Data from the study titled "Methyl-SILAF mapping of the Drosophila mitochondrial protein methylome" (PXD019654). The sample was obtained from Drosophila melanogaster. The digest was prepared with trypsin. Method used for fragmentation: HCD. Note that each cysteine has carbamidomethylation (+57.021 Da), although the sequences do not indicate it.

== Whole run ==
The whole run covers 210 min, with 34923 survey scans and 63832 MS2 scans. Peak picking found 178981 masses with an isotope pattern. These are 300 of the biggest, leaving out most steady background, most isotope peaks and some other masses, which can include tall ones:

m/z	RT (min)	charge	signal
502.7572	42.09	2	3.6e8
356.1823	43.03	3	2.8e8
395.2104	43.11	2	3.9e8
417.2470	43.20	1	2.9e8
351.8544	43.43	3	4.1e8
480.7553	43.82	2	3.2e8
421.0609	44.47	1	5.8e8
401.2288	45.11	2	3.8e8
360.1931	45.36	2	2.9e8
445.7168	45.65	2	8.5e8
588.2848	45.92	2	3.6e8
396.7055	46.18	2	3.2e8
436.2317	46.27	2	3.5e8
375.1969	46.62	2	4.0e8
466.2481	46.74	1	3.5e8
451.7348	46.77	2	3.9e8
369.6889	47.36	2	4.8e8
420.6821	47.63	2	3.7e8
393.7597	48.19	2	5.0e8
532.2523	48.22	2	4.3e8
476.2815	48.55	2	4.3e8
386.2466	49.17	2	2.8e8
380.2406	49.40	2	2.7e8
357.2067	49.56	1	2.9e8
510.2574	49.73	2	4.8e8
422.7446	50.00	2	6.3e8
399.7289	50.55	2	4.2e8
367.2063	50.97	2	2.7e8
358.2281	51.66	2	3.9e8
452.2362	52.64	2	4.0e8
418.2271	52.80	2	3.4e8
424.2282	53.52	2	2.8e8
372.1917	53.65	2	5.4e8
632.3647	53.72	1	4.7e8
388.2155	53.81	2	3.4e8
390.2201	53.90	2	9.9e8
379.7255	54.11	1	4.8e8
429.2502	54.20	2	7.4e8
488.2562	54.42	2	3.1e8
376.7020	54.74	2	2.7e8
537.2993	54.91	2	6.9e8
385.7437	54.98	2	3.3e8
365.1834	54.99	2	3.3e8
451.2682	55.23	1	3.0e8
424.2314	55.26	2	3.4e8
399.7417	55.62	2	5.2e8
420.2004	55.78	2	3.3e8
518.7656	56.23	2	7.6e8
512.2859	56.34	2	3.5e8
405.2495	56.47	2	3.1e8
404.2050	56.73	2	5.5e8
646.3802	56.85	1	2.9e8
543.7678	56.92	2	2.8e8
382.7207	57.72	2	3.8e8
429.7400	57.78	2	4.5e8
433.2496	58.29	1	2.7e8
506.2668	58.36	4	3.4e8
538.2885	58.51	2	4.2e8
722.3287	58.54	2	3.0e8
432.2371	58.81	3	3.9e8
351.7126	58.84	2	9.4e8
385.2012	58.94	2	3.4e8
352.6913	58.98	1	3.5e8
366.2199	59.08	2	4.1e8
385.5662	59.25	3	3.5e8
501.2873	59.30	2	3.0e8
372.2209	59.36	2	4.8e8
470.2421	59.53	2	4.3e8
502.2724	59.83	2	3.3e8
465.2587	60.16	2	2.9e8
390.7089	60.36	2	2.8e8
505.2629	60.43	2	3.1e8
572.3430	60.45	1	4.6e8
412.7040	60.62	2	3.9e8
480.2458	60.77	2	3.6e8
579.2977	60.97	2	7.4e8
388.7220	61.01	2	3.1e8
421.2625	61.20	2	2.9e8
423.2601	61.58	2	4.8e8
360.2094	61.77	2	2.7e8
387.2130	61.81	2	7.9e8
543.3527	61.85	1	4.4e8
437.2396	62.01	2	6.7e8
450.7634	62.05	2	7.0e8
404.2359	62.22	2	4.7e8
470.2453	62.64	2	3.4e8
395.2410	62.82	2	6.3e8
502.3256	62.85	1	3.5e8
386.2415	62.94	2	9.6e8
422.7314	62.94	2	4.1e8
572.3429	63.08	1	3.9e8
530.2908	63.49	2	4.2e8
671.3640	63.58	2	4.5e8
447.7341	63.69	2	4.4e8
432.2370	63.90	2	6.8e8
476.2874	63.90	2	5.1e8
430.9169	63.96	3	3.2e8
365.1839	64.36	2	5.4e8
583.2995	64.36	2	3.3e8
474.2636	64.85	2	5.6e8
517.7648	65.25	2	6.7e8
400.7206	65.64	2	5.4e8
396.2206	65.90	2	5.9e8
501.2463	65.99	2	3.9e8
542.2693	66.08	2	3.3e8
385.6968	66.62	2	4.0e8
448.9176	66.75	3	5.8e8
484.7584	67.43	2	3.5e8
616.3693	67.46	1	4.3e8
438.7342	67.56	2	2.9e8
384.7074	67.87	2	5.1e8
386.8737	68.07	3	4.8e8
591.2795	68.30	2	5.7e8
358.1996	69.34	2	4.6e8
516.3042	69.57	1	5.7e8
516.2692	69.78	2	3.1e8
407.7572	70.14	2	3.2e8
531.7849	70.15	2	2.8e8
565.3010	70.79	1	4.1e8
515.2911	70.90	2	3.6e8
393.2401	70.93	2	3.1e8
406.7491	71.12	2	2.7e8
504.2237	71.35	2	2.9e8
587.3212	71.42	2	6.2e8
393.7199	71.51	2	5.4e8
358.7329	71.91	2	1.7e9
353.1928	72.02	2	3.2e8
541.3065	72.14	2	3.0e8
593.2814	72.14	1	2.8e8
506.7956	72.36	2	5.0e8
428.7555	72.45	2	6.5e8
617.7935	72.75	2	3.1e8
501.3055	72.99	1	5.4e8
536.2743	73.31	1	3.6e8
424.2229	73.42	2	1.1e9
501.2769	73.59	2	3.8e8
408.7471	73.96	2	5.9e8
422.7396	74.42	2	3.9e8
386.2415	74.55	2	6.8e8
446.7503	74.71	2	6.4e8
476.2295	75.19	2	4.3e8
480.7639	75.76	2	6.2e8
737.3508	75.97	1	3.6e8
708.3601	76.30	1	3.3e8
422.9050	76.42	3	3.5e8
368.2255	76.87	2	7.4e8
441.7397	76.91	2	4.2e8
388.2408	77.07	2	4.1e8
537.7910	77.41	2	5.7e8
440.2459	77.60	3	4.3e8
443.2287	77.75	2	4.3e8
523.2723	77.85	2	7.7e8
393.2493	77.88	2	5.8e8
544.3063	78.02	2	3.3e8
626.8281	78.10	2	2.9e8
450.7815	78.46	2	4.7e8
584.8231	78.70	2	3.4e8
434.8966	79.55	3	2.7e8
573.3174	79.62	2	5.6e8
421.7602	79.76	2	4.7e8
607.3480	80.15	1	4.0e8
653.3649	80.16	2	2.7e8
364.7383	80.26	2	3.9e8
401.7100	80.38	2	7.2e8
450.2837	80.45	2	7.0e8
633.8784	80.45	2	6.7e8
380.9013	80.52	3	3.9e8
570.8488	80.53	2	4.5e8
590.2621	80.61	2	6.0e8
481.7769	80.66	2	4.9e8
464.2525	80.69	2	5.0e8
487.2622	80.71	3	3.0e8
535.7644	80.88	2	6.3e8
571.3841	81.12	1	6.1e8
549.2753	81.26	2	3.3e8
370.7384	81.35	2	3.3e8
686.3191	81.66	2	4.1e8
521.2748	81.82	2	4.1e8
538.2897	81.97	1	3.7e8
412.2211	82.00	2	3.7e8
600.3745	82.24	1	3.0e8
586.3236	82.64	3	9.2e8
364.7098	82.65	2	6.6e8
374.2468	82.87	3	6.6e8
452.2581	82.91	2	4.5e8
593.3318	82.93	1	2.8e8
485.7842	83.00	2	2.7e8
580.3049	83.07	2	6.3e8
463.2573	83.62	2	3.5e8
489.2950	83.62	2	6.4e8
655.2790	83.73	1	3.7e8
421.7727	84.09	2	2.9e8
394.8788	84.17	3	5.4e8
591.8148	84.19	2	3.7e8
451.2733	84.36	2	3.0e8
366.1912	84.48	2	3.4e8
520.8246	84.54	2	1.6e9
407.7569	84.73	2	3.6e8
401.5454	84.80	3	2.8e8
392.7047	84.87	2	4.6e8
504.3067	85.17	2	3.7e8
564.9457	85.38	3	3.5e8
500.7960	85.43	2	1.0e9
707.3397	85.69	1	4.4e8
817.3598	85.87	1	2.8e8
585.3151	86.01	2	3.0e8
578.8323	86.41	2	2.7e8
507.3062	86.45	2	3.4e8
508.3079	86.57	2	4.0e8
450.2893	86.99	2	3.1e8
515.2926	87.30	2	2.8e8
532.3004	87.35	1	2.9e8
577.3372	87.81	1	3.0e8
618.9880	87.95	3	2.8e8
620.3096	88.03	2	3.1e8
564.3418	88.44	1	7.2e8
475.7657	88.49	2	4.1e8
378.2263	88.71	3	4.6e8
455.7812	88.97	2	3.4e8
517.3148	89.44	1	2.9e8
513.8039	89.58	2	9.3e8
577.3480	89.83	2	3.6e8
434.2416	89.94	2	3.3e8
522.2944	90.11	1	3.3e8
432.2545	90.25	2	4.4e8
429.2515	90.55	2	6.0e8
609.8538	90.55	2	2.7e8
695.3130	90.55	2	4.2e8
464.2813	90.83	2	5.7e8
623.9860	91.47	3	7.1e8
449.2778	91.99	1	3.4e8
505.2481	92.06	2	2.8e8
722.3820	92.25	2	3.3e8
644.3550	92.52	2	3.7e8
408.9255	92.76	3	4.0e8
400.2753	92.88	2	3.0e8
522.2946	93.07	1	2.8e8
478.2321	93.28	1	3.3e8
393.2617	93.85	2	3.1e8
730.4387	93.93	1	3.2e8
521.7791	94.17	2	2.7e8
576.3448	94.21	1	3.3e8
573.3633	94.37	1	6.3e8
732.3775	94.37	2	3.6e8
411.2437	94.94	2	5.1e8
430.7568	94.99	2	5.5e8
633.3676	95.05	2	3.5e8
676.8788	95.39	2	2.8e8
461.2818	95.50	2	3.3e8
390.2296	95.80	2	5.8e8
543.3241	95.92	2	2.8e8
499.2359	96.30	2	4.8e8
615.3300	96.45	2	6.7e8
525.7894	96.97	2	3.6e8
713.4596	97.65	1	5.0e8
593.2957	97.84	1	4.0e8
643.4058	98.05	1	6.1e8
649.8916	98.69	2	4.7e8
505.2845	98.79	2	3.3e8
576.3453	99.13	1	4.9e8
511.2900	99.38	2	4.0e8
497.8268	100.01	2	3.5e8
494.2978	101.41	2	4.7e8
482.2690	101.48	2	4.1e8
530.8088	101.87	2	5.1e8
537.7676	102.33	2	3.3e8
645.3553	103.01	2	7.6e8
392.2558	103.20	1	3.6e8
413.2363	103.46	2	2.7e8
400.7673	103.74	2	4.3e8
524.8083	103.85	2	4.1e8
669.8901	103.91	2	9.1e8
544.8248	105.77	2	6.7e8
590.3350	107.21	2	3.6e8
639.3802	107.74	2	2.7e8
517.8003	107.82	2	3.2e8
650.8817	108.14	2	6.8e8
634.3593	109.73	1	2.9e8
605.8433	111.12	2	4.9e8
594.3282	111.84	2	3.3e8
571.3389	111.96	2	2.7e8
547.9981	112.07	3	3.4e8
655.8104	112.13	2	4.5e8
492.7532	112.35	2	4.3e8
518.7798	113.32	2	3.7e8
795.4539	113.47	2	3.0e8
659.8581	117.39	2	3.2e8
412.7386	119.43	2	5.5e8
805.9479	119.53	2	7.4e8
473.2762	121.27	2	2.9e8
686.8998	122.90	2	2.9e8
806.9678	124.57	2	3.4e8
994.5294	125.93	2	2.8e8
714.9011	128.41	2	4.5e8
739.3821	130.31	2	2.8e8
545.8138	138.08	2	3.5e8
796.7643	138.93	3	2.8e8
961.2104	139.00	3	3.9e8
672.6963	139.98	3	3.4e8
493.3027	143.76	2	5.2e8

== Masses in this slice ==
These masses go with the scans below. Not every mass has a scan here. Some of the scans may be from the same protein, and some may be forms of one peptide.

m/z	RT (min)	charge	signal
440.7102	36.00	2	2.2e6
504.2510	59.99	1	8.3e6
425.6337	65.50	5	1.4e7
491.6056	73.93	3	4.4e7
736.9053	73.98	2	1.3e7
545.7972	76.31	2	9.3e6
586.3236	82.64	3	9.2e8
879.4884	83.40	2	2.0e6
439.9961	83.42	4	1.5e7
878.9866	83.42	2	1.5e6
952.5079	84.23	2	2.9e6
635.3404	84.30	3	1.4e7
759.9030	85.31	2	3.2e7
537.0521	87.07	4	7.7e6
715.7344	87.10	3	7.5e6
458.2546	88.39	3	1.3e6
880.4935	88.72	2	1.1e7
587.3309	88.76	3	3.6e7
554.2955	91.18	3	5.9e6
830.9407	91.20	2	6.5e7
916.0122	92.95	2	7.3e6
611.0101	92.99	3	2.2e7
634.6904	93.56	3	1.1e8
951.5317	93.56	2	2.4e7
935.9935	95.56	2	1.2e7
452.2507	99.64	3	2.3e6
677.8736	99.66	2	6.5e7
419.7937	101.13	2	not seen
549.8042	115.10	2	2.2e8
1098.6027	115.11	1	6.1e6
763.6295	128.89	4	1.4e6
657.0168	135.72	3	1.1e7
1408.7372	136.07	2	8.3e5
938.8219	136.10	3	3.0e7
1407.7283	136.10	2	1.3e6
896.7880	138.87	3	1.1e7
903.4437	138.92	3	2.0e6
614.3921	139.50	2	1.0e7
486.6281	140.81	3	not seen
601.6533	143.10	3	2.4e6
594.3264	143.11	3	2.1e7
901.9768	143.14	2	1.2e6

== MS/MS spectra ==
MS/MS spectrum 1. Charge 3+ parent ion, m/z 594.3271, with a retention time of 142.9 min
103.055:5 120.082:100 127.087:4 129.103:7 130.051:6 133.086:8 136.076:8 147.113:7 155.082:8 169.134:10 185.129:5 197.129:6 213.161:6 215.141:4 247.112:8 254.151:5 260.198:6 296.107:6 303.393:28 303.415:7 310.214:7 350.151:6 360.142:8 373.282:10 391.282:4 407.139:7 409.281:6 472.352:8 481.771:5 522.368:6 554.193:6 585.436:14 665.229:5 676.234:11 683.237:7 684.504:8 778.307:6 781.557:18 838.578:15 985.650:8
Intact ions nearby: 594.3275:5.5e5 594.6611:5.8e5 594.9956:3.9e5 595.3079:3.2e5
Marked peaks:
120.082	immonium F
127.087	internal-GP-CO
129.103	y1-H2O
136.076	immonium Y
147.113	y1
155.082	internal-GP
169.134	internal-PV-CO
197.129	internal-PV
213.161	internal-VL
254.151	internal-GPV
260.198	y2
296.107	a2
310.214	internal-PVL
360.142	internal-TEE
373.282	y3
391.282	y7++
407.139	b3-H2O
409.281	internal-PVLV
472.352	y4
522.368	internal-PVLVI
554.193	b4
585.436	y5
665.229	b5-H2O
683.237	b5
684.504	y6
778.307	b6-H2O
781.557	y7
838.578	y8
985.650	y9
Proposed peptide: CYTEEIFGPVLVILK
Conf.: confident
Source protein: Probable methylmalonate-semialdehyde/malonate-semialdehyde dehydrogenase [acylating], mitochondrial (CG17896, Q7KW39)

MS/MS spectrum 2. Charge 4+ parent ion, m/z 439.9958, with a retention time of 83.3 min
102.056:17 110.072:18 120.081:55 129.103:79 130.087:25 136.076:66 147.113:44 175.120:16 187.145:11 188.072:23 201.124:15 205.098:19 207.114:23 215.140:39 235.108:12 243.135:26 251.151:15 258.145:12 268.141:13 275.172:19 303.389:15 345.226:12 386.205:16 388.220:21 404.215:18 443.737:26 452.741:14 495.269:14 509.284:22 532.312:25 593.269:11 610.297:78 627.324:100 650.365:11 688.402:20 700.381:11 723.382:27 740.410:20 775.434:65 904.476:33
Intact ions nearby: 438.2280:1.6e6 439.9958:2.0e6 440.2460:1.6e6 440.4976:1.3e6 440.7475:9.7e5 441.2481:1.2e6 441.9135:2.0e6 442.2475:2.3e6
Marked peaks:
102.056	immonium E
129.103	y1-H2O
130.087	y1-NH3
147.113	y1
201.124	y2-NH3
215.140	internal-IE-CO
243.135	internal-IE
258.145	y3-NH3
268.141	b2-NH3
275.172	y3
386.205	y4-H2O
388.220	y8++
404.215	y4
443.737	y9-H2O++
452.741	y9++
495.269	b4-NH3
509.284	y10++
532.312	y5
610.297	b5-NH3
627.324	b5
688.402	y7
723.382	b6-NH3
740.410	b6
775.434	y8
904.476	y9
Proposed peptide: QRINDLIESGVKEGAK
Conf.: confident
Source protein: Probable methylmalonate-semialdehyde/malonate-semialdehyde dehydrogenase [acylating], mitochondrial (CG17896, Q7KW39)

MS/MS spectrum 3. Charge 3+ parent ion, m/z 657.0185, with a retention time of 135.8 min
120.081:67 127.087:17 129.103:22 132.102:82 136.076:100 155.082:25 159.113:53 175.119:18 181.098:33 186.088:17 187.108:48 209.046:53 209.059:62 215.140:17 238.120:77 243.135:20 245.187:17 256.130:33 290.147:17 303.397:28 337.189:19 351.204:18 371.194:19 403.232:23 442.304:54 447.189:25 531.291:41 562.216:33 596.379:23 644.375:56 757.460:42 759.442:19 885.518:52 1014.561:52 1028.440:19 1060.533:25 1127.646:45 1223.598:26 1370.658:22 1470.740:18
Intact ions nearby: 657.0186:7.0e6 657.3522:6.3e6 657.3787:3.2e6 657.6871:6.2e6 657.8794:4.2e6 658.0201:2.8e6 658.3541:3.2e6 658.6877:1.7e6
Marked peaks:
120.081	immonium F
132.102	y1
136.076	immonium Y
238.120	internal-GPT-H2O
245.187	y2
256.130	internal-GPT
442.304	b4
447.189	internal-PGYE
562.216	internal-PGYED
596.379	b6
759.442	b7
1060.533	b10
1223.598	b11
1370.658	b12
Proposed peptide: KITVPGYEDGYFVGPTIL
Conf.: fairly confident
Source protein: Probable methylmalonate-semialdehyde/malonate-semialdehyde dehydrogenase [acylating], mitochondrial (CG17896, Q7KW39)

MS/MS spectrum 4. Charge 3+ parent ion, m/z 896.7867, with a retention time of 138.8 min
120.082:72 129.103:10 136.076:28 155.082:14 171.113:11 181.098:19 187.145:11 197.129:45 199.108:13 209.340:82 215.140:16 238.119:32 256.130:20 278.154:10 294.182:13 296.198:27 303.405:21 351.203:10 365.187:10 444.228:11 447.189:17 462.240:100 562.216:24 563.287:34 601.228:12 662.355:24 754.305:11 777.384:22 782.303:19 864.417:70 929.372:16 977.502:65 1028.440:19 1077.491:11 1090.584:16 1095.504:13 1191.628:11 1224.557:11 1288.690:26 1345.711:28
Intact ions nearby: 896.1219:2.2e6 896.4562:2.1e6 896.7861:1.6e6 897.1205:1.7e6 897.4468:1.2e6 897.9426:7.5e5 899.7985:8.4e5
Marked peaks:
120.082	immonium F
129.103	y1-H2O
136.076	immonium Y
155.082	internal-PG
171.113	internal-PT-CO
181.098	internal-PT-H2O
187.145	a2
197.129	b2-H2O
199.108	internal-PT
215.140	b2
238.119	internal-GPT-H2O
256.130	internal-GPT
278.154	y2
296.198	b3-H2O
365.187	y3
444.228	y4-H2O
447.189	internal-PGYE
462.240	y4
562.216	internal-PGYED
563.287	y5
662.355	y6
777.384	y7
864.417	y8
977.502	y9
1077.491	b10-H2O
1090.584	y10
1095.504	b10
1191.628	y11
1224.557	b11-H2O
1288.690	y12
1345.711	y13
Proposed peptide: ITVPGYEDGYFVGPTILSDVTPSMK picked at isotope +2
Conf.: confident
Source protein: Probable methylmalonate-semialdehyde/malonate-semialdehyde dehydrogenase [acylating], mitochondrial (CG17896, Q7KW39)

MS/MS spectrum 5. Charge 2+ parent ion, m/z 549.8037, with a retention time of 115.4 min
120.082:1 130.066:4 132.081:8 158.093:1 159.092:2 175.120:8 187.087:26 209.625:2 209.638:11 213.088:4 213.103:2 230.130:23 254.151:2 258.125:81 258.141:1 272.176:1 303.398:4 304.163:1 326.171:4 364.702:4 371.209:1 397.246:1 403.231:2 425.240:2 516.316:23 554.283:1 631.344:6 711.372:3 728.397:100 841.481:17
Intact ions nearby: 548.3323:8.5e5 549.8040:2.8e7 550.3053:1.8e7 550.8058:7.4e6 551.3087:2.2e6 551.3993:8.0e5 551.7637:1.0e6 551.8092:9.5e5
Marked peaks:
158.093	y1-NH3
159.092	immonium W
175.120	y1
213.088	internal-PD
230.130	a2
258.125	b2
304.163	y2
326.171	internal-IPD
364.702	y6++
371.209	b3
403.231	y3
425.240	internal-PDLV
516.316	y4
554.283	internal-PDLVE
631.344	y5
711.372	y6-NH3
728.397	y6
841.481	y7
Proposed peptide: AWIPDLVER
Conf.: confident
Source protein: Probable methylmalonate-semialdehyde/malonate-semialdehyde dehydrogenase [acylating], mitochondrial (CG17896, Q7KW39)

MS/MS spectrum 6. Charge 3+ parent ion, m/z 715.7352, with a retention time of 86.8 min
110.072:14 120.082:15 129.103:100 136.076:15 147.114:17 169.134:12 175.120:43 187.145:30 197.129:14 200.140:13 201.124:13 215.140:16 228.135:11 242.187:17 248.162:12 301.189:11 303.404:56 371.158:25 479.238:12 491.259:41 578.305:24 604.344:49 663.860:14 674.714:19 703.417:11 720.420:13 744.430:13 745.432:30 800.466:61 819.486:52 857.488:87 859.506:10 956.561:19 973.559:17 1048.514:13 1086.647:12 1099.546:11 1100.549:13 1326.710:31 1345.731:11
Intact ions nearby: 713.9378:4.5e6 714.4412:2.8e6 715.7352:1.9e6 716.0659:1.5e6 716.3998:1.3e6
Marked peaks:
110.072	immonium H
169.134	internal-VP-CO
175.120	y1
197.129	internal-VP
201.124	internal-IS
242.187	b2
371.158	internal-PGTD
491.259	y5
578.305	y12-NH3++
604.344	y6
663.860	y14++
703.417	y7
720.420	b7
800.466	y8
819.486	b8
857.488	y9
956.561	y10
973.559	b10
1326.710	y14
1345.731	b14
Proposed peptide: LKVNAGHVPGTDVGPVISAASR
Conf.: confident
Source protein: Probable methylmalonate-semialdehyde/malonate-semialdehyde dehydrogenase [acylating], mitochondrial (CG17896, Q7KW39)

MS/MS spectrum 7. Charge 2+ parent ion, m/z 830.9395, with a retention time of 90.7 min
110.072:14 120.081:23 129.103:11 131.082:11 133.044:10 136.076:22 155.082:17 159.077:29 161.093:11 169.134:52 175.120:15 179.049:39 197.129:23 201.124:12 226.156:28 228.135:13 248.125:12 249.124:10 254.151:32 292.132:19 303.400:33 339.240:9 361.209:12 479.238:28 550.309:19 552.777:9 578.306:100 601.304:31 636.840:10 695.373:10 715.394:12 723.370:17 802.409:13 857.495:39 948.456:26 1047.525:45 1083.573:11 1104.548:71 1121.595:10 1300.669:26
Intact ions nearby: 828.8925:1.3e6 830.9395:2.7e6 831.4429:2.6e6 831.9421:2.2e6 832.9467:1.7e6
Marked peaks:
110.072	immonium H
131.082	internal-GT-CO
155.082	internal-PG
159.077	internal-GT
161.093	y2
169.134	internal-VP-CO
197.129	internal-VP
201.124	internal-IS
248.125	y3
254.151	internal-VPG
361.209	y4
479.238	b5
550.309	a6
552.777	b12++
578.306	b6
601.304	b13++
948.456	b10
1047.525	b11
1083.573	y12
1104.548	b12
1300.669	b14
Proposed peptide: VNAGHVPGTDVGPVISAA
Conf.: confident
Source protein: Probable methylmalonate-semialdehyde/malonate-semialdehyde dehydrogenase [acylating], mitochondrial (CG17896, Q7KW39)

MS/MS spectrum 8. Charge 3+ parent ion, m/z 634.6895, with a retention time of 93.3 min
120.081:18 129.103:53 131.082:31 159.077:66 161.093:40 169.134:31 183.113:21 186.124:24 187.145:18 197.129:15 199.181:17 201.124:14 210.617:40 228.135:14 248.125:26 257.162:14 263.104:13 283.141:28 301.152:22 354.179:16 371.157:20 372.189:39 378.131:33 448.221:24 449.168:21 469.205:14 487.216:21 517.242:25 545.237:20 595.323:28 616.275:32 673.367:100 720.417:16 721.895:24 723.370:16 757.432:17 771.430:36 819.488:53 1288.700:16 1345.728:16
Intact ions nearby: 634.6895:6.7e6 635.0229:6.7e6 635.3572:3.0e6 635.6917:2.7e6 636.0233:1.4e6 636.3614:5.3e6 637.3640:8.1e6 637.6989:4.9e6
Compared with scan 7, this peptide measures about 241.18 Da heavier. Shared peaks include that scan's y2 and y3. Shifted by that mass, divided by the ion's charge: scan 7's b5 to 720.417 (b7 here), b6 to 819.488 (b8 here), b11 to 1288.700 (b13 here), b12 to 1345.728 (b14 here), b12++ to 673.367 (b14++ here).
Marked peaks:
161.093	y2
248.125	y3
371.157	internal-PGTD
595.323	b12++
673.367	b14++
720.417	b7
721.895	b15++
771.430	b16++
819.488	b8
1288.700	b13
1345.728	b14
Proposed peptide: LKVNAGHVPGTDVGPVISAA
Conf.: fairly confident
Source protein: Probable methylmalonate-semialdehyde/malonate-semialdehyde dehydrogenase [acylating], mitochondrial (CG17896, Q7KW39)

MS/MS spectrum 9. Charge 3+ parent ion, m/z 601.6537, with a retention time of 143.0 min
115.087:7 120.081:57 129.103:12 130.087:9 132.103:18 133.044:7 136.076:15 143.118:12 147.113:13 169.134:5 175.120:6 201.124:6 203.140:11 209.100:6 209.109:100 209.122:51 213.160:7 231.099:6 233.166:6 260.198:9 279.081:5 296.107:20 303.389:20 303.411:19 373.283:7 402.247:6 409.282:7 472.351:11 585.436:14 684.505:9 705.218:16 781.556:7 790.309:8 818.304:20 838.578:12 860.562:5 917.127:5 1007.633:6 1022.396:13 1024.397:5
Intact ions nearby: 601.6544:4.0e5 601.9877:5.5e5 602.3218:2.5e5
Relative to scan 1, this peptide measures about 21.98 Da heavier. Recurring here: that scan's y1, y2, y3, y4, y5, y6, y7 and y8. Shifted by that mass: scan 1's b5 to 705.218.
Marked peaks:
120.081	immonium F
129.103	y1-H2O
130.087	y1-NH3
133.044	a1
136.076	immonium Y
147.113	y1
213.160	internal-VL
260.198	y2
296.107	a2
373.283	y3
409.282	internal-PVLV
472.351	y4
585.436	y5
684.505	y6
705.218	b5
781.556	y7
790.309	a6
818.304	b6
838.578	y8
1022.396	b8
Proposed peptide: CYTEEIFGPVLVILK with a sodium ion in place of a proton (+21.982 Da) (unlocalised)
Conf.: fairly confident
Source protein: Probable methylmalonate-semialdehyde/malonate-semialdehyde dehydrogenase [acylating], mitochondrial (CG17896, Q7KW39)

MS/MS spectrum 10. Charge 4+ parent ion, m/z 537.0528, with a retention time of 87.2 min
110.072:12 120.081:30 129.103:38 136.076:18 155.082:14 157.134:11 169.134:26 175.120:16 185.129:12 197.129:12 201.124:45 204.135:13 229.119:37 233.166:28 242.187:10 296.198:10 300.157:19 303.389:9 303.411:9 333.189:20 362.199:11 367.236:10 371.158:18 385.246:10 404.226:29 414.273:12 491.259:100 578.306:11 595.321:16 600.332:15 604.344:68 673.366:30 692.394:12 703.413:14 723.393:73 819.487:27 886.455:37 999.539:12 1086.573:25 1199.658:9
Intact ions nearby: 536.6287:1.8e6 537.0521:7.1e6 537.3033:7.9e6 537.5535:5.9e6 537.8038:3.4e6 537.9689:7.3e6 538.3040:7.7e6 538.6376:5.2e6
The same neutral mass as scan 6, in a different charge state and at about the same time. Shared peaks include that scan's b2, b8, y1, y5, y6 and y7.
Marked peaks:
110.072	immonium H
175.120	y1
242.187	b2
333.189	y3
367.236	internal-GPVI
371.158	internal-PGTD
404.226	y4
491.259	y5
578.306	y12-NH3++
595.321	b12++
604.344	y6
673.366	b14++
703.413	y7
819.487	b8
Proposed peptide: LKVNAGHVPGTDVGPVISAASR
Conf.: fairly confident
Source protein: Probable methylmalonate-semialdehyde/malonate-semialdehyde dehydrogenase [acylating], mitochondrial (CG17896, Q7KW39)

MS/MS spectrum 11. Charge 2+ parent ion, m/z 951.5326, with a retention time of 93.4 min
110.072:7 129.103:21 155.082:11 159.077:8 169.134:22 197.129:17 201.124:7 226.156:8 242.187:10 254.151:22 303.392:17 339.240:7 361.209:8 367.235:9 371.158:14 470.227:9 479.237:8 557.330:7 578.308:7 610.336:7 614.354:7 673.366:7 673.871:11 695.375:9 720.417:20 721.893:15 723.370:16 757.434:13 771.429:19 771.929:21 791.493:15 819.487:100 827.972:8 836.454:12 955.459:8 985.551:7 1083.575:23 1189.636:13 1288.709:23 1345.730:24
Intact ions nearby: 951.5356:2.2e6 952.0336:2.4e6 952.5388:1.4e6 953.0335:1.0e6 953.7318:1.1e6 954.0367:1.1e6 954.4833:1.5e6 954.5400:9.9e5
Same neutral mass as scan 8, at another charge and at about the same time. Recurring here: scan 8's b7, b8, b13, b14, b14++, b15++ and b16++.
Marked peaks:
110.072	immonium H
155.082	internal-PG
159.077	internal-GT
169.134	internal-VP-CO
197.129	internal-VP
201.124	internal-IS
242.187	b2
254.151	internal-VPG
361.209	y4
367.235	internal-GPVI
371.158	internal-PGTD
470.227	internal-PGTDV
557.330	y6
614.354	y7
673.366	b14++
673.871	b14++ iso1
720.417	b7
721.893	b15++
771.429	b16++
771.929	b16++ iso1
791.493	a8
819.487	b8
827.972	b17++
1083.575	y12
1189.636	b12
1288.709	b13
1345.730	b14
Proposed peptide: LKVNAGHVPGTDVGPVISAA
Conf.: fairly confident
Source protein: Probable methylmalonate-semialdehyde/malonate-semialdehyde dehydrogenase [acylating], mitochondrial (CG17896, Q7KW39)

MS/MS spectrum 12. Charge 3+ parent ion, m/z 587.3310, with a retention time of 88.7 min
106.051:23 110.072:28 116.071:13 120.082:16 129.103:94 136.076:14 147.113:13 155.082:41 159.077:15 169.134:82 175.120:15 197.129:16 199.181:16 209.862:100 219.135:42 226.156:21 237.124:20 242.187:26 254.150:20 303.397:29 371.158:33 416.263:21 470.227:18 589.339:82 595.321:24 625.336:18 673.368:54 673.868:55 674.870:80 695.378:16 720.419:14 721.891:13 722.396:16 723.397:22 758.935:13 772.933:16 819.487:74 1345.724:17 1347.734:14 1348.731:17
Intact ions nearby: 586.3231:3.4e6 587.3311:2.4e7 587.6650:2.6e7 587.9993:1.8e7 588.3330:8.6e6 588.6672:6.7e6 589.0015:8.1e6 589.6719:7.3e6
Against scan 8, this peptide measures about 142.08 Da lighter. Shared peaks include scan 8's b7, b8, b12++, b14, b14++ and b15++. Moved by the same mass: scan 8's y3 to 106.051 (y1 here).
Marked peaks:
106.051	y1
110.072	immonium H
219.135	y2
242.187	b2
254.150	internal-VPG
371.158	internal-PGTD
470.227	internal-PGTDV
595.321	b12++
673.368	b14++
673.868	b14++ iso1
720.419	b7
721.891	b15++
722.396	b15++ iso1
819.487	b8
1345.724	b14
Proposed peptide: LKVNAGHVPGTDVGPVIS
Conf.: fairly confident
Source protein: Probable methylmalonate-semialdehyde/malonate-semialdehyde dehydrogenase [acylating], mitochondrial (CG17896, Q7KW39)

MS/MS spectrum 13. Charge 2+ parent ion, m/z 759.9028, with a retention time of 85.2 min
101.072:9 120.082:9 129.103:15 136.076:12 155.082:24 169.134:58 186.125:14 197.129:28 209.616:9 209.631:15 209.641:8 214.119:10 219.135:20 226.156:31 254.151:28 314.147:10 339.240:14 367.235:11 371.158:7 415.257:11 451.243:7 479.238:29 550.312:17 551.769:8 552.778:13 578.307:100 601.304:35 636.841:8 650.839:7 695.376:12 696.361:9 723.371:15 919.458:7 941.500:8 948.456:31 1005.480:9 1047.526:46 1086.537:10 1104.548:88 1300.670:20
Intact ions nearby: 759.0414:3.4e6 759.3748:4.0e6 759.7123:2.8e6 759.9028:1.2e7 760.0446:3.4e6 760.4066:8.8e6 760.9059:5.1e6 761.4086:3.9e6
Compared with scan 7, the neutral mass is about 142.07 Da lighter. Shared peaks include that scan's b5, b6, b10, b11, b12, b12++, b13++ and b14. Moved by the same mass: scan 7's y4 to 219.135 (y2 here), y12 to 941.500 (y10 here).
Marked peaks:
155.082	internal-PG
169.134	internal-VP-CO
186.125	a2
197.129	internal-VP
214.119	b2
219.135	y2
254.151	internal-VPG
367.235	internal-GPVI
371.158	internal-PGTD
415.257	y4
451.243	a5
479.238	b5
550.312	a6
552.778	b12++
578.307	b6
601.304	b13++
650.839	b14++
941.500	y10
948.456	b10
1047.526	b11
1086.537	b12-H2O
1104.548	b12
1300.670	b14
Proposed peptide: VNAGHVPGTDVGPVIS
Conf.: confident
Source protein: Probable methylmalonate-semialdehyde/malonate-semialdehyde dehydrogenase [acylating], mitochondrial (CG17896, Q7KW39)

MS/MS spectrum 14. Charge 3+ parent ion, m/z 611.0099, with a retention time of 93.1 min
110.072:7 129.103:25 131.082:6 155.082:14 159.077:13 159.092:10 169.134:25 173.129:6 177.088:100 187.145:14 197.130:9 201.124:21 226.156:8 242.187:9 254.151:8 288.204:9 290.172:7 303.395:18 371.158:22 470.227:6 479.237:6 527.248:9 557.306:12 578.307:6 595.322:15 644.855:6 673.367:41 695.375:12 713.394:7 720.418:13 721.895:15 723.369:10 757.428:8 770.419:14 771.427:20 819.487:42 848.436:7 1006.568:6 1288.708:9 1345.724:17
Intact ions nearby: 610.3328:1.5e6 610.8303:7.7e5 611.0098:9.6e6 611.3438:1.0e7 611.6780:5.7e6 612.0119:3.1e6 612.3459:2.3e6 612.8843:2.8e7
Against scan 12, the neutral mass is about 71.04 Da heavier. Recurring here: scan 12's b2, b7, b8, b12++, b14, b14++ and b15++. Moved by the same mass: that scan's y1 to 177.088 (y2 here), y2 to 290.172 (y3 here).
Marked peaks:
110.072	immonium H
155.082	internal-PG
159.077	y2-H2O
169.134	internal-VP-CO
173.129	internal-IS-CO
177.088	y2
197.130	internal-VP
201.124	internal-IS
242.187	b2
254.151	internal-VPG
290.172	y3
371.158	internal-PGTD
470.227	internal-PGTDV
527.248	internal-PGTDVG
595.322	b12++
644.855	b13++
673.367	b14++
720.418	b7
721.895	b15++
771.427	b16++
819.487	b8
1288.708	b13
1345.724	b14
Proposed peptide: LKVNAGHVPGTDVGPVISA
Conf.: confident
Source protein: Probable methylmalonate-semialdehyde/malonate-semialdehyde dehydrogenase [acylating], mitochondrial (CG17896, Q7KW39)

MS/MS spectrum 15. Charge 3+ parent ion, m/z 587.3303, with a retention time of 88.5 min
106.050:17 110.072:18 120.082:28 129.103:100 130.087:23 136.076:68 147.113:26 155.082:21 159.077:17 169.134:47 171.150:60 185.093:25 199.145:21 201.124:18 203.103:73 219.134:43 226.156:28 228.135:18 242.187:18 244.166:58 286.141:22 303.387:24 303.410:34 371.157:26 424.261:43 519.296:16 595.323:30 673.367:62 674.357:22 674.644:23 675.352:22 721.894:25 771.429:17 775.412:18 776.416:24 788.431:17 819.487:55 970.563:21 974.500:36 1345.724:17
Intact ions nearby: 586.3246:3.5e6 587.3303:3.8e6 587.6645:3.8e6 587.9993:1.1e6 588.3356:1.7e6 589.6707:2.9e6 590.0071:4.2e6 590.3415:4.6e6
The same precursor as scan 12 and at about the same time. Recurring here: scan 12's b2, b8, b12++, b14, b14++, b15++, y1 and y2.
Marked peaks:
106.050	y1
110.072	immonium H
201.124	y2-H2O
219.134	y2
242.187	b2
371.157	internal-PGTD
595.323	b12++
673.367	b14++
721.894	b15++
771.429	b16++
819.487	b8
1345.724	b14
Proposed peptide: LKVNAGHVPGTDVGPVIS
Conf.: fairly confident
Source protein: Probable methylmalonate-semialdehyde/malonate-semialdehyde dehydrogenase [acylating], mitochondrial (CG17896, Q7KW39)

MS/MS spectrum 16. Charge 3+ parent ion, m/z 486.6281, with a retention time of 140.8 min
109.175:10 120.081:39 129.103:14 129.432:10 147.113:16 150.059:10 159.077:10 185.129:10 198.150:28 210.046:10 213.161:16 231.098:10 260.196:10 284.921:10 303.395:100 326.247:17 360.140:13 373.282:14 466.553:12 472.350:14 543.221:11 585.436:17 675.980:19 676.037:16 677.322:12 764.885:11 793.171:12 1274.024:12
Against scan 1, this peptide measures about 323.10 Da lighter. Shared peaks include scan 1's y1, y2, y3, y4 and y5. Shifted by that mass: scan 1's b4 to 231.098 (b2 here), b5 to 360.140 (b3 here).
Marked peaks:
120.081	immonium F
129.103	y1-H2O
147.113	y1
231.098	b2
260.196	y2
326.247	internal-LVI
360.140	b3
373.282	y3
472.350	y4
585.436	y5
677.322	b6
Proposed peptide: TEEIFGPVLVILK
Conf.: confident
Source protein: Probable methylmalonate-semialdehyde/malonate-semialdehyde dehydrogenase [acylating], mitochondrial (CG17896, Q7KW39)

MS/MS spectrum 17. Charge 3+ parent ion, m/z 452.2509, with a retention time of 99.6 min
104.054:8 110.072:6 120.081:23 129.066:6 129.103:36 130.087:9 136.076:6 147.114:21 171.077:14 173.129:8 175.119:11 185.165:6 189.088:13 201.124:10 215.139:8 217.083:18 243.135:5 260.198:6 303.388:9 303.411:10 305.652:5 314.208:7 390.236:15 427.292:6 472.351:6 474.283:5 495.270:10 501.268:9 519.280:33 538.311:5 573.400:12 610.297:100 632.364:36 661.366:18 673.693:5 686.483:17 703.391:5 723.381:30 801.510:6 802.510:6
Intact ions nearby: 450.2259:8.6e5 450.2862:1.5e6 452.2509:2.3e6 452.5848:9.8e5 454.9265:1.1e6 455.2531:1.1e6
Marked peaks:
129.103	y1-H2O
130.087	y1-NH3
147.114	y1
189.088	internal-ES-CO
215.139	internal-IE-CO
217.083	internal-ES
243.135	internal-IE
305.652	b5++
390.236	y4
495.270	b4
501.268	y5-H2O
519.280	y5
610.297	b5
632.364	y6
723.381	b6
Proposed peptide: (pyro)-QRINDLIESGVK
Conf.: confident
Source protein: Probable methylmalonate-semialdehyde/malonate-semialdehyde dehydrogenase [acylating], mitochondrial (CG17896, Q7KW39)

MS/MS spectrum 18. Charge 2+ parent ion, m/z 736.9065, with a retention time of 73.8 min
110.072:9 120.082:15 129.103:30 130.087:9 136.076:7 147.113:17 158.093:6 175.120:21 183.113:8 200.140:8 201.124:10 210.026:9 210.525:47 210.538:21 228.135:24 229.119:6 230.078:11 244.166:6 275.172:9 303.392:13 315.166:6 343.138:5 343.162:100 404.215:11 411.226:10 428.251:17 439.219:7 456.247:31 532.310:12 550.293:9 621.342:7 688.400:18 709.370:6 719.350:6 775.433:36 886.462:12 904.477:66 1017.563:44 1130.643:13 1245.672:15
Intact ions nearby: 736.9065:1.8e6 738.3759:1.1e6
Relative to scan 2, the neutral mass is about 284.16 Da lighter. Recurring here: scan 2's y1, y3, y4, y5, y7, y8 and y9. Shifted by that mass: that scan's b5 to 343.162 (b3 here), b6 to 456.247 (b4 here).
Marked peaks:
129.103	y1-H2O
130.087	y1-NH3
147.113	y1
200.140	a2
201.124	y2-NH3
228.135	b2
229.119	internal-DL
230.078	internal-ND
275.172	y3
315.166	a3
343.162	b3
404.215	y4
428.251	a4
439.219	b4-NH3
456.247	b4
532.310	y5
688.400	y7
775.433	y8
886.462	y9-H2O
904.477	y9
1017.563	y10
1130.643	y11
1245.672	y12
Proposed peptide: INDLIESGVKEGAK
Conf.: confident
Source protein: Probable methylmalonate-semialdehyde/malonate-semialdehyde dehydrogenase [acylating], mitochondrial (CG17896, Q7KW39)

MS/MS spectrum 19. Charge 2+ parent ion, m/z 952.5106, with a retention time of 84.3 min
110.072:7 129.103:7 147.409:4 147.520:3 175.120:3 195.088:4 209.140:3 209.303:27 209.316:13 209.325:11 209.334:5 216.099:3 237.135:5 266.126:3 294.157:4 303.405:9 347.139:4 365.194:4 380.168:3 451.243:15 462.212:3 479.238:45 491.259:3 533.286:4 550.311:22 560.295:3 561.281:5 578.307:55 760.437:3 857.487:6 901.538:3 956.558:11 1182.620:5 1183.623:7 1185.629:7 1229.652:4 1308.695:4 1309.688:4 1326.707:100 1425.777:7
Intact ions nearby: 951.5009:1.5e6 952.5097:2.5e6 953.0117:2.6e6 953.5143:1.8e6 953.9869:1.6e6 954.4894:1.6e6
Compared with scan 10, this peptide measures about 241.18 Da lighter. Shared peaks include scan 10's y1 and y5. Shifted by that mass: that scan's b8 to 578.307 (b6 here).
Marked peaks:
110.072	immonium H
175.120	y1
195.088	internal-GH
209.140	internal-HV-CO
237.135	internal-HV
266.126	internal-AGH
294.157	internal-GHV
365.194	internal-AGHV
380.168	internal-NAGH
451.243	a5
462.212	b5-NH3
479.238	b5
491.259	y5
550.311	a6
560.295	b6-H2O
561.281	b6-NH3
578.307	b6
857.487	y9
956.558	y10
1229.652	y13
1308.695	y14-H2O
1309.688	y14-NH3
1326.707	y14
1425.777	y15
Proposed peptide: VNAGHVPGTDVGPVISAASR
Conf.: fairly confident
Source protein: Probable methylmalonate-semialdehyde/malonate-semialdehyde dehydrogenase [acylating], mitochondrial (CG17896, Q7KW39)

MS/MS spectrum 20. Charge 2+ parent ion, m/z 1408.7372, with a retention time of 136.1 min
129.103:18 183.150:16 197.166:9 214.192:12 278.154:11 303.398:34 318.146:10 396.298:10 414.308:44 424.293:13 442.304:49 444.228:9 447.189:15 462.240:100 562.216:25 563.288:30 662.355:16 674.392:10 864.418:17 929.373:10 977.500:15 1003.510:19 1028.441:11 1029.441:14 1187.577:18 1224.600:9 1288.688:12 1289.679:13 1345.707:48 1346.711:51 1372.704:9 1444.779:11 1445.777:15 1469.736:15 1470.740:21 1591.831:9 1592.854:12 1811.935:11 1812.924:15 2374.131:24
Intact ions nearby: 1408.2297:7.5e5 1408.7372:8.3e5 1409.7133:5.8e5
Marked peaks:
129.103	y1-H2O
214.192	a2
278.154	y2
318.146	internal-PGY
414.308	a4
424.293	b4-H2O
442.304	b4
444.228	y4-H2O
447.189	internal-PGYE
462.240	y4
562.216	internal-PGYED
563.288	y5
662.355	y6
864.418	y8
977.500	y9
1003.510	b9
1288.688	y12
1345.707	y13
1346.711	y13 iso1
1444.779	y14
1445.777	y14 iso1
1469.736	b13
1470.740	b13 iso1
1811.935	y17
1812.924	y17 iso1
Proposed peptide: KITVPGYEDGYFVGPTILSDVTPSMK picked at isotope +2
Conf.: fairly confident
Source protein: Probable methylmalonate-semialdehyde/malonate-semialdehyde dehydrogenase [acylating], mitochondrial (CG17896, Q7KW39)

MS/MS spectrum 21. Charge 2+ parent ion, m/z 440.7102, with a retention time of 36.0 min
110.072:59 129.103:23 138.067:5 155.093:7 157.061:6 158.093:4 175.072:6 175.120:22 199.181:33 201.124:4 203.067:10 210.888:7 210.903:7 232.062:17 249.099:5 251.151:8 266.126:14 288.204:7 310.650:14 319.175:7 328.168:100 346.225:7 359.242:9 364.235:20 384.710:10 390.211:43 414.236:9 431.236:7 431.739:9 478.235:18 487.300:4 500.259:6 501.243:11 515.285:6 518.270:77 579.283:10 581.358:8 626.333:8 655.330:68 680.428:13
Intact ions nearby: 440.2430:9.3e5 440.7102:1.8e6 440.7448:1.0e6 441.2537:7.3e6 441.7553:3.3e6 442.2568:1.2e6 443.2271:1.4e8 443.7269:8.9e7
Marked peaks:
129.103	y1-H2O
175.072	a2
203.067	b2
414.236	y4-CH4SO
478.235	y4
515.285	y5-CH4SO
579.283	y5
Proposed peptide: SDVTPSM(ox)K
Conf.: leaning
Source protein: Probable methylmalonate-semialdehyde/malonate-semialdehyde dehydrogenase [acylating], mitochondrial (CG17896, Q7KW39), if the peptide is right

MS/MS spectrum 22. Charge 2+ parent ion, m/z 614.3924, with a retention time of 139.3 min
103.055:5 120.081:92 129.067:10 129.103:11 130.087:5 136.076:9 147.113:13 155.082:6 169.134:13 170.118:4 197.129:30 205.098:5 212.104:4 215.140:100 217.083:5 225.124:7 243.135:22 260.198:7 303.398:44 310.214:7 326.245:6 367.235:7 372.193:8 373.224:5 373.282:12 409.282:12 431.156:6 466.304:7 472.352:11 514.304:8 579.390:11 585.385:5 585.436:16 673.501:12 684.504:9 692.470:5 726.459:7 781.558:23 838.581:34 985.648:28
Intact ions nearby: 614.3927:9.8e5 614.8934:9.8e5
Compared with scan 16, this peptide measures about 230.09 Da lighter. Recurring here: scan 16's y1, y2, y3, y4 and y5.
Marked peaks:
120.081	immonium F
129.103	y1-H2O
130.087	y1-NH3
147.113	y1
155.082	internal-GP
169.134	internal-PV-CO
197.129	internal-PV
205.098	internal-FG
215.140	a2
225.124	b2-H2O
243.135	b2
260.198	y2
310.214	internal-PVL
326.245	internal-LVI
367.235	internal-GPVL
372.193	b3-H2O
373.282	y3
409.282	internal-PVLV
472.352	y4
585.436	y5
684.504	y6
781.558	y7
838.581	y8
985.648	y9
Proposed peptide: EIFGPVLVILK
Conf.: confident
Source protein: Probable methylmalonate-semialdehyde/malonate-semialdehyde dehydrogenase [acylating], mitochondrial (CG17896, Q7KW39)

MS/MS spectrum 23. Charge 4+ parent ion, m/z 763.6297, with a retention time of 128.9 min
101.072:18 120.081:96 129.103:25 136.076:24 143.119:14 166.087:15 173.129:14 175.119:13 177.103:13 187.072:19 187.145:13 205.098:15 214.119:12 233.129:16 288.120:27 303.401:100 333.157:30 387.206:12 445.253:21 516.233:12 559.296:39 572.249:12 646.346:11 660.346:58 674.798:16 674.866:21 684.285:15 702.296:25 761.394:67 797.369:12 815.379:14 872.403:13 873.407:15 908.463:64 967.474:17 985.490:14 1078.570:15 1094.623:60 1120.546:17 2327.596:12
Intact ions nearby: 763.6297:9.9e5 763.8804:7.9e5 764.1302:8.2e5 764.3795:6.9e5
Marked peaks:
120.081	immonium F
136.076	immonium Y
175.119	y1
187.072	b2
214.119	internal-VN
288.120	b3
445.253	y5
516.233	b5
559.296	y6
660.346	y7
684.285	b7-H2O
702.296	b7
761.394	y8
797.369	b8-H2O
815.379	b8
872.403	b9
873.407	b9 iso1
908.463	y9
967.474	b10-H2O
985.490	b10
1078.570	y11
Proposed peptide: ADTLDDAIGIVNANPYGNGTAVFTTNGAAAR picked at isotope +1
Conf.: leaning
Alternative assignments: ADTLDDAIGIVNANPYGN(deam)GTAVFTTNGAAAR, doubtful
The 1 Da shift has two readings: isotope or deamidation.
Source protein: Probable methylmalonate-semialdehyde/malonate-semialdehyde dehydrogenase [acylating], mitochondrial (CG17896, Q7KW39)

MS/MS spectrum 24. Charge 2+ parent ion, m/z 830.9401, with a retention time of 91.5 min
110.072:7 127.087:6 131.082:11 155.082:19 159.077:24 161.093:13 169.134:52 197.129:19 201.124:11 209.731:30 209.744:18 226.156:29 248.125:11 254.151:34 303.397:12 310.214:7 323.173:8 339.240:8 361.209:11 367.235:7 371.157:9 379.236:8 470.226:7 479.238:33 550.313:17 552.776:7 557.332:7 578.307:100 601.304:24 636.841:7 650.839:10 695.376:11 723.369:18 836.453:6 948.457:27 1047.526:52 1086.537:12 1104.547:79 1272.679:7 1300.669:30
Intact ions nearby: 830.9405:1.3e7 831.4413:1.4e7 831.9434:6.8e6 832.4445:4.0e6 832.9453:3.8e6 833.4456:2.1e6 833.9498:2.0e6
Same precursor as scan 7. Shared peaks include scan 7's b11, b12, b12++, b13++, b14, y2, y3 and y4.
Marked peaks:
110.072	immonium H
127.087	internal-PG-CO
131.082	internal-GT-CO
155.082	internal-PG
159.077	internal-GT
161.093	y2
169.134	internal-VP-CO
197.129	internal-VP
201.124	internal-IS
248.125	y3
254.151	internal-VPG
310.214	internal-PVI
361.209	y4
367.235	internal-GPVI
371.157	internal-PGTD
470.226	internal-PGTDV
479.238	b5
550.313	a6
552.776	b12++
557.332	y6
578.307	b6
601.304	b13++
650.839	b14++
948.457	b10
1047.526	b11
1086.537	b12-H2O
1104.547	b12
1272.679	a14
1300.669	b14
Proposed peptide: VNAGHVPGTDVGPVISAA
Conf.: confident
Source protein: Probable methylmalonate-semialdehyde/malonate-semialdehyde dehydrogenase [acylating], mitochondrial (CG17896, Q7KW39)

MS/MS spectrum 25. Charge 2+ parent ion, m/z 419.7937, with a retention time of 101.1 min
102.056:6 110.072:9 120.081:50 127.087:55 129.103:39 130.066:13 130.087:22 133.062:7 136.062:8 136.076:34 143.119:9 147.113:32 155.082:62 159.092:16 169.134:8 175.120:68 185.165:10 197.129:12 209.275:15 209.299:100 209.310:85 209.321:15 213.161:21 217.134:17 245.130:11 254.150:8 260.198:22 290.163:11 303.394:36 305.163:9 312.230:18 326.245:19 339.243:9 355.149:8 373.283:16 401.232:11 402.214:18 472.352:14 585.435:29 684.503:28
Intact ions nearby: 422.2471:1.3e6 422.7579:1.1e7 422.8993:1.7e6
Against scan 22, this peptide measures about 389.20 Da lighter. The peaks in common include that scan's y1, y2, y3, y4, y5 and y6.
Marked peaks:
127.087	a2
129.103	y1-H2O
130.087	y1-NH3
147.113	y1
155.082	b2
254.150	b3
260.198	y2
312.230	internal-VLV
326.245	internal-LVI
373.283	y3
472.352	y4
585.435	y5
684.503	y6
Proposed peptide: GPVLVILK
Conf.: confident
Source protein: Probable methylmalonate-semialdehyde/malonate-semialdehyde dehydrogenase [acylating], mitochondrial (CG17896, Q7KW39)

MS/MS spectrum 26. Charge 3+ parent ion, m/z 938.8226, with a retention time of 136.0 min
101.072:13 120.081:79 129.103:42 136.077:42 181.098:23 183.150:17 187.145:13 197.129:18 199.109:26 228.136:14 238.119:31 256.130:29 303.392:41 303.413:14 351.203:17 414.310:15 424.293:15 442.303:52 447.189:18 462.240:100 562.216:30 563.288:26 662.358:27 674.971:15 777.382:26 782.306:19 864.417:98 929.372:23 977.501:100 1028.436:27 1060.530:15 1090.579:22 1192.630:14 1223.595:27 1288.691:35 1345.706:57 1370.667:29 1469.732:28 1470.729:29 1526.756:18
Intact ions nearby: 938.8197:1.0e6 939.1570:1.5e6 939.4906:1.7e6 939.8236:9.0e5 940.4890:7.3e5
Against scan 3, the neutral mass is about 845.41 Da heavier. Recurring here: scan 3's b4, b10, b11 and b12. Shifted by that mass: scan 3's y1 to 977.501 (y9 here), y2 to 1090.579 (y10 here).
Marked peaks:
120.081	immonium F
129.103	y1-H2O
136.077	immonium Y
181.098	internal-PT-H2O
197.129	internal-VP
199.109	internal-PT
238.119	internal-GPT-H2O
256.130	internal-GPT
414.310	a4
424.293	b4-H2O
442.303	b4
447.189	internal-PGYE
462.240	y4
562.216	internal-PGYED
563.288	y5
662.358	y6
777.382	y7
864.417	y8
977.501	y9
1060.530	b10
1090.579	y10
1223.595	b11
1288.691	y12
1345.706	y13
1370.667	b12
1469.732	b13
1470.729	b13 iso1
1526.756	b14
Proposed peptide: KITVPGYEDGYFVGPTILSDVTPSMK
Conf.: confident
Source protein: Probable methylmalonate-semialdehyde/malonate-semialdehyde dehydrogenase [acylating], mitochondrial (CG17896, Q7KW39)

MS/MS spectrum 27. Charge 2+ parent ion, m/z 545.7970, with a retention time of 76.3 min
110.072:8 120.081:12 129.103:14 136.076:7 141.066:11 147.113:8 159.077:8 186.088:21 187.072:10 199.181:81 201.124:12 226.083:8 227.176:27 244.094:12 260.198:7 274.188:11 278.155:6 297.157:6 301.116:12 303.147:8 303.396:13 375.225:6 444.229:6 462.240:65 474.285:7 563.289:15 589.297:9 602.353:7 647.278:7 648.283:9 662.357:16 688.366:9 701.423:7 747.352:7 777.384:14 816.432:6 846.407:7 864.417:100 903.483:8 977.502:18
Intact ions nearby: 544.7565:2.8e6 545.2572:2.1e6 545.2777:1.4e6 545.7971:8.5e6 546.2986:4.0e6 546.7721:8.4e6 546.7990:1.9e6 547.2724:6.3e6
Against scan 26, the neutral mass is about 1723.87 Da lighter. Shared peaks include that scan's y4, y5, y6, y7, y8 and y9.
Marked peaks:
129.103	y1-H2O
147.113	y1
199.181	a2
201.124	internal-LS
227.176	b2
278.155	y2
444.229	y4-H2O
462.240	y4
563.289	y5
662.357	y6
777.384	y7
846.407	y8-H2O
864.417	y8
977.502	y9
Proposed peptide: ILSDVTPSMK
Conf.: confident
Source protein: Probable methylmalonate-semialdehyde/malonate-semialdehyde dehydrogenase [acylating], mitochondrial (CG17896, Q7KW39)

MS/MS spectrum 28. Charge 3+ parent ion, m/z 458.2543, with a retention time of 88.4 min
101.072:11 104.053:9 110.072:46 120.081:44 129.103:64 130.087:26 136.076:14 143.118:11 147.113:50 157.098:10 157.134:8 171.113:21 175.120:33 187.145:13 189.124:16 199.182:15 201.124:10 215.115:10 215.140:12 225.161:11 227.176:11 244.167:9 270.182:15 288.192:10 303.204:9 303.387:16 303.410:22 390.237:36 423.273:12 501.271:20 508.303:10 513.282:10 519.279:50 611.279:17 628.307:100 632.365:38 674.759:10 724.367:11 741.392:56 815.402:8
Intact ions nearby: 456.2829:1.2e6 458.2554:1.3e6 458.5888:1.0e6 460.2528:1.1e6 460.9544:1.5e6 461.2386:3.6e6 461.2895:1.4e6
Compared with scan 17, the neutral mass is about 18.01 Da heavier. Recurring here: that scan's y1, y4, y5 and y6. Moved by the same mass: scan 17's b4 to 513.282, b5 to 628.307, b6 to 741.392.
Marked peaks:
101.072	a1
129.103	y1-H2O
130.087	y1-NH3
147.113	y1
157.098	internal-GV
199.182	internal-LI-CO
227.176	internal-LI
303.204	y3
390.237	y4
501.271	y5-H2O
513.282	b4
519.279	y5
611.279	b5-NH3
628.307	b5
632.365	y6
724.367	b6-NH3
741.392	b6
Proposed peptide: QRIN(deam)DLIESGVK
Conf.: fairly confident
Source protein: Probable methylmalonate-semialdehyde/malonate-semialdehyde dehydrogenase [acylating], mitochondrial (CG17896, Q7KW39)

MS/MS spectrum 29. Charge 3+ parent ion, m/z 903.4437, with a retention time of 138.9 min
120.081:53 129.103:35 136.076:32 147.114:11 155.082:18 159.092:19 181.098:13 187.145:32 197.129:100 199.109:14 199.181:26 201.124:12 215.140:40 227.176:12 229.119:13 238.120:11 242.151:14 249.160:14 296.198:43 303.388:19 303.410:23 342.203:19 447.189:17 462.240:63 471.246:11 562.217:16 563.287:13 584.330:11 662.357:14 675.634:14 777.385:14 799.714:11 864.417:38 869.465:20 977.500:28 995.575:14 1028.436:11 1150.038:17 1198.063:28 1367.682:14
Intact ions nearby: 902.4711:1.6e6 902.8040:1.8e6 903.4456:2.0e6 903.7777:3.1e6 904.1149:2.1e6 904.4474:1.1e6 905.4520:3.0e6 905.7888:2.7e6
Marked peaks:
120.081	immonium F
129.103	y1-H2O
136.076	immonium Y
147.114	y1
155.082	internal-PG
181.098	internal-PT-H2O
187.145	a2
197.129	b2-H2O
199.109	internal-PT
199.181	internal-IL-CO
201.124	internal-TV
215.140	b2
227.176	internal-IL
296.198	b3-H2O
462.240	y4
563.287	y5
662.357	y6
777.385	y7
864.417	y8
977.500	y9
1198.063	y22++
Proposed peptide: ITVPGYEDGYFVGPTILSDVTPSMK with a sodium ion in place of a proton (+21.982 Da) (unlocalised)
Conf.: tentative
Source protein: Probable methylmalonate-semialdehyde/malonate-semialdehyde dehydrogenase [acylating], mitochondrial (CG17896, Q7KW39), if the peptide is right

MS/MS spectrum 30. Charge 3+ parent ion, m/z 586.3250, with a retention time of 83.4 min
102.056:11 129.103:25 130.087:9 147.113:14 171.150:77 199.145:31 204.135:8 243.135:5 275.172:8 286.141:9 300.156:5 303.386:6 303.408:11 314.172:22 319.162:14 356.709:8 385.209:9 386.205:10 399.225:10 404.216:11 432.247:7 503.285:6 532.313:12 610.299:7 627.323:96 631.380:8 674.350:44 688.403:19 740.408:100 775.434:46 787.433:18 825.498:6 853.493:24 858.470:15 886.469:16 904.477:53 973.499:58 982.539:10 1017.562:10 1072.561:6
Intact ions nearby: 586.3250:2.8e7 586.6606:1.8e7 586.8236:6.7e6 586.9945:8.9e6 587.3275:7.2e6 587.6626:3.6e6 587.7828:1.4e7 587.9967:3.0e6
The same neutral mass as scan 2, in a different charge state and at about the same time. Shared peaks include that scan's b6, y1, y3, y4, y5, y7, y8 and y9.
Marked peaks:
102.056	immonium E
129.103	y1-H2O
130.087	y1-NH3
147.113	y1
243.135	internal-IE
275.172	y3
386.205	y4-H2O
404.216	y4
532.313	y5
610.299	b5-NH3
627.323	b5
631.380	y6
688.403	y7
740.408	b6
775.434	y8
825.498	a7
853.493	b7
886.469	y9-H2O
904.477	y9
982.539	b8
1017.562	y10
Proposed peptide: QRINDLIESGVKEGAK
Conf.: confident
Source protein: Probable methylmalonate-semialdehyde/malonate-semialdehyde dehydrogenase [acylating], mitochondrial (CG17896, Q7KW39)

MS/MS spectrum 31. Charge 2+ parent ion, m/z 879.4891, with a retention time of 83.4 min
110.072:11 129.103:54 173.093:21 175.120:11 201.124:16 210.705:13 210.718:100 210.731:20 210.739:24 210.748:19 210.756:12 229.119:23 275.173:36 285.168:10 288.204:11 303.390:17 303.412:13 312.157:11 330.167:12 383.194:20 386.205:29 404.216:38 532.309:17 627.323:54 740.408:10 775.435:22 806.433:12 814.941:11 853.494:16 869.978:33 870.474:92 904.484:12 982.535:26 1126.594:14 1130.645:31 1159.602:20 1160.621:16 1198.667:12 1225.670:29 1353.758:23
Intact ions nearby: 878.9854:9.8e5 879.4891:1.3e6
Marked peaks:
129.103	y1-H2O
201.124	y2-NH3
229.119	internal-DL
275.173	y3
285.168	b2
312.157	internal-IES-H2O
330.167	internal-IES
386.205	y4-H2O
404.216	y4
532.309	y5
627.323	b5
740.408	b6
775.435	y8
806.433	y15-NH3++
853.494	b7
869.978	precursor-H2O++
870.474	precursor-NH3++
904.484	y9
982.535	b8
1126.594	b10
1130.645	y11
1225.670	b11
1353.758	b12
Proposed peptide: QRINDLIESGVKEGAK picked at isotope +1
Conf.: confident
Source protein: Probable methylmalonate-semialdehyde/malonate-semialdehyde dehydrogenase [acylating], mitochondrial (CG17896, Q7KW39)

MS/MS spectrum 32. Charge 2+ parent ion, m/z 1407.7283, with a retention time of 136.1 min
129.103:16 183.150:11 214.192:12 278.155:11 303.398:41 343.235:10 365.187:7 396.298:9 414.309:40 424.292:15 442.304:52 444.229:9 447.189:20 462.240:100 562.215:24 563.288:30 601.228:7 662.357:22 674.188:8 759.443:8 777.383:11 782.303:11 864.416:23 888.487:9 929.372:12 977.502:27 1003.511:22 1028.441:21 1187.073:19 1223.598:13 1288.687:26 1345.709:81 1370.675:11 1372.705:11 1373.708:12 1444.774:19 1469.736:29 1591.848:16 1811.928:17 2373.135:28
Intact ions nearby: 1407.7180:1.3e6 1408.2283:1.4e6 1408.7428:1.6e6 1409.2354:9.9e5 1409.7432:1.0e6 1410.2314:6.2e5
Same neutral mass as scan 26, at another charge and at about the same time. The peaks in common include that scan's y4, y5, y6, y7, y8, y9, y12 and y13.
Marked peaks:
129.103	y1-H2O
214.192	a2
278.155	y2
343.235	b3
365.187	y3
414.309	a4
424.292	b4-H2O
442.304	b4
444.229	y4-H2O
447.189	internal-PGYE
462.240	y4
562.215	internal-PGYED
563.288	y5
662.357	y6
759.443	b7
777.383	y7
864.416	y8
888.487	b8
977.502	y9
1003.511	b9
1187.073	y22++
1223.598	b11
1288.687	y12
1345.709	y13
1370.675	b12
1444.774	y14
1469.736	b13
1591.848	y15
1811.928	y17
2373.135	y22
Proposed peptide: KITVPGYEDGYFVGPTILSDVTPSMK
Conf.: confident
Source protein: Probable methylmalonate-semialdehyde/malonate-semialdehyde dehydrogenase [acylating], mitochondrial (CG17896, Q7KW39)

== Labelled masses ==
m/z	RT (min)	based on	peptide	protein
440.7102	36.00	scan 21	SDVTPSM(ox)K (uncertain)	CG17896, if the peptide is right
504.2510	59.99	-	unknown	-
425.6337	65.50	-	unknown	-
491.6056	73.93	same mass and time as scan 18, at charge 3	INDLIESGVKEGAK	CG17896
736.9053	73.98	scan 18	INDLIESGVKEGAK	CG17896
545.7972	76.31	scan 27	ILSDVTPSMK	CG17896
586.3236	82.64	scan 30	QRINDLIESGVKEGAK	CG17896
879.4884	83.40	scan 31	QRINDLIESGVKEGAK picked at isotope +1	CG17896
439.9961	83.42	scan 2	QRINDLIESGVKEGAK	CG17896
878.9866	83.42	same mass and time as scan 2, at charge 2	QRINDLIESGVKEGAK	CG17896
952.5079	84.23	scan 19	VNAGHVPGTDVGPVISAASR	CG17896
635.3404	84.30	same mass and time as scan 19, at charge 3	VNAGHVPGTDVGPVISAASR	CG17896
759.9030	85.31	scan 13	VNAGHVPGTDVGPVIS	CG17896
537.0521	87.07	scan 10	LKVNAGHVPGTDVGPVISAASR	CG17896
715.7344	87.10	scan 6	LKVNAGHVPGTDVGPVISAASR	CG17896
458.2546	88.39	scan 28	QRIN(deam)DLIESGVK	CG17896
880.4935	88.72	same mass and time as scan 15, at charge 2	LKVNAGHVPGTDVGPVIS	CG17896
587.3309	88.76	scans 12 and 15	LKVNAGHVPGTDVGPVIS	CG17896
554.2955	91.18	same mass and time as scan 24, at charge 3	VNAGHVPGTDVGPVISAA	CG17896
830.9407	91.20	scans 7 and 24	VNAGHVPGTDVGPVISAA	CG17896
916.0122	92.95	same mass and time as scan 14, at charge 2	LKVNAGHVPGTDVGPVISA	CG17896
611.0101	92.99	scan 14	LKVNAGHVPGTDVGPVISA	CG17896
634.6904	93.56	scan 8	LKVNAGHVPGTDVGPVISAA	CG17896
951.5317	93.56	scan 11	LKVNAGHVPGTDVGPVISAA	CG17896
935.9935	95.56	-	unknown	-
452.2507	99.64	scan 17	(pyro)-QRINDLIESGVK	CG17896
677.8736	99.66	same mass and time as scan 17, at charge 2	(pyro)-QRINDLIESGVK	CG17896
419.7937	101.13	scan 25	GPVLVILK	CG17896
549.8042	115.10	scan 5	AWIPDLVER	CG17896
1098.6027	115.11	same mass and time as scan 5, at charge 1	AWIPDLVER	CG17896
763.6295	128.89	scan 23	ADTLDDAIGIVNANPYGNGTAVFTTNGAAAR picked at isotope +1 (uncertain)	CG17896
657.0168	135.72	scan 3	KITVPGYEDGYFVGPTIL	CG17896
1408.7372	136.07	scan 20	KITVPGYEDGYFVGPTILSDVTPSMK picked at isotope +2	CG17896
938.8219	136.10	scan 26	KITVPGYEDGYFVGPTILSDVTPSMK	CG17896
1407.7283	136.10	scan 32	KITVPGYEDGYFVGPTILSDVTPSMK	CG17896
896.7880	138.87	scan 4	ITVPGYEDGYFVGPTILSDVTPSMK picked at isotope +2	CG17896
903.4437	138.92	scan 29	ITVPGYEDGYFVGPTILSDVTPSMK + a sodium ion in place of a proton (+21.982 Da) (site open) (only a guess)	CG17896, if the peptide is right
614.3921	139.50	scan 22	EIFGPVLVILK	CG17896
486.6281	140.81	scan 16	TEEIFGPVLVILK	CG17896
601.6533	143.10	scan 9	CYTEEIFGPVLVILK with a sodium ion in place of a proton (+21.982 Da); the site is not settled	CG17896
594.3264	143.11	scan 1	CYTEEIFGPVLVILK	CG17896
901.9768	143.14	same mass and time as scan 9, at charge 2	CYTEEIFGPVLVILK with a sodium ion in place of a proton (+21.982 Da); the site is not settled	CG17896

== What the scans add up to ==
- Scans 1, 2, 3, 4, 5, 6, 7, 8, 9, 10, 11, 12, 13, 14, 15, 16, 17, 18, 19, 20, 22, 23, 24, 25, 26, 27, 28, 30, 31 and 32: 20 peptides of Probable methylmalonate-semialdehyde/malonate-semialdehyde dehydrogenase [acylating], mitochondrial (CG17896, Q7KW39). These scans cover residues 317-325, 329-366 and 373-444 of its 520 residues. Scans 21 and 29 may belong here too.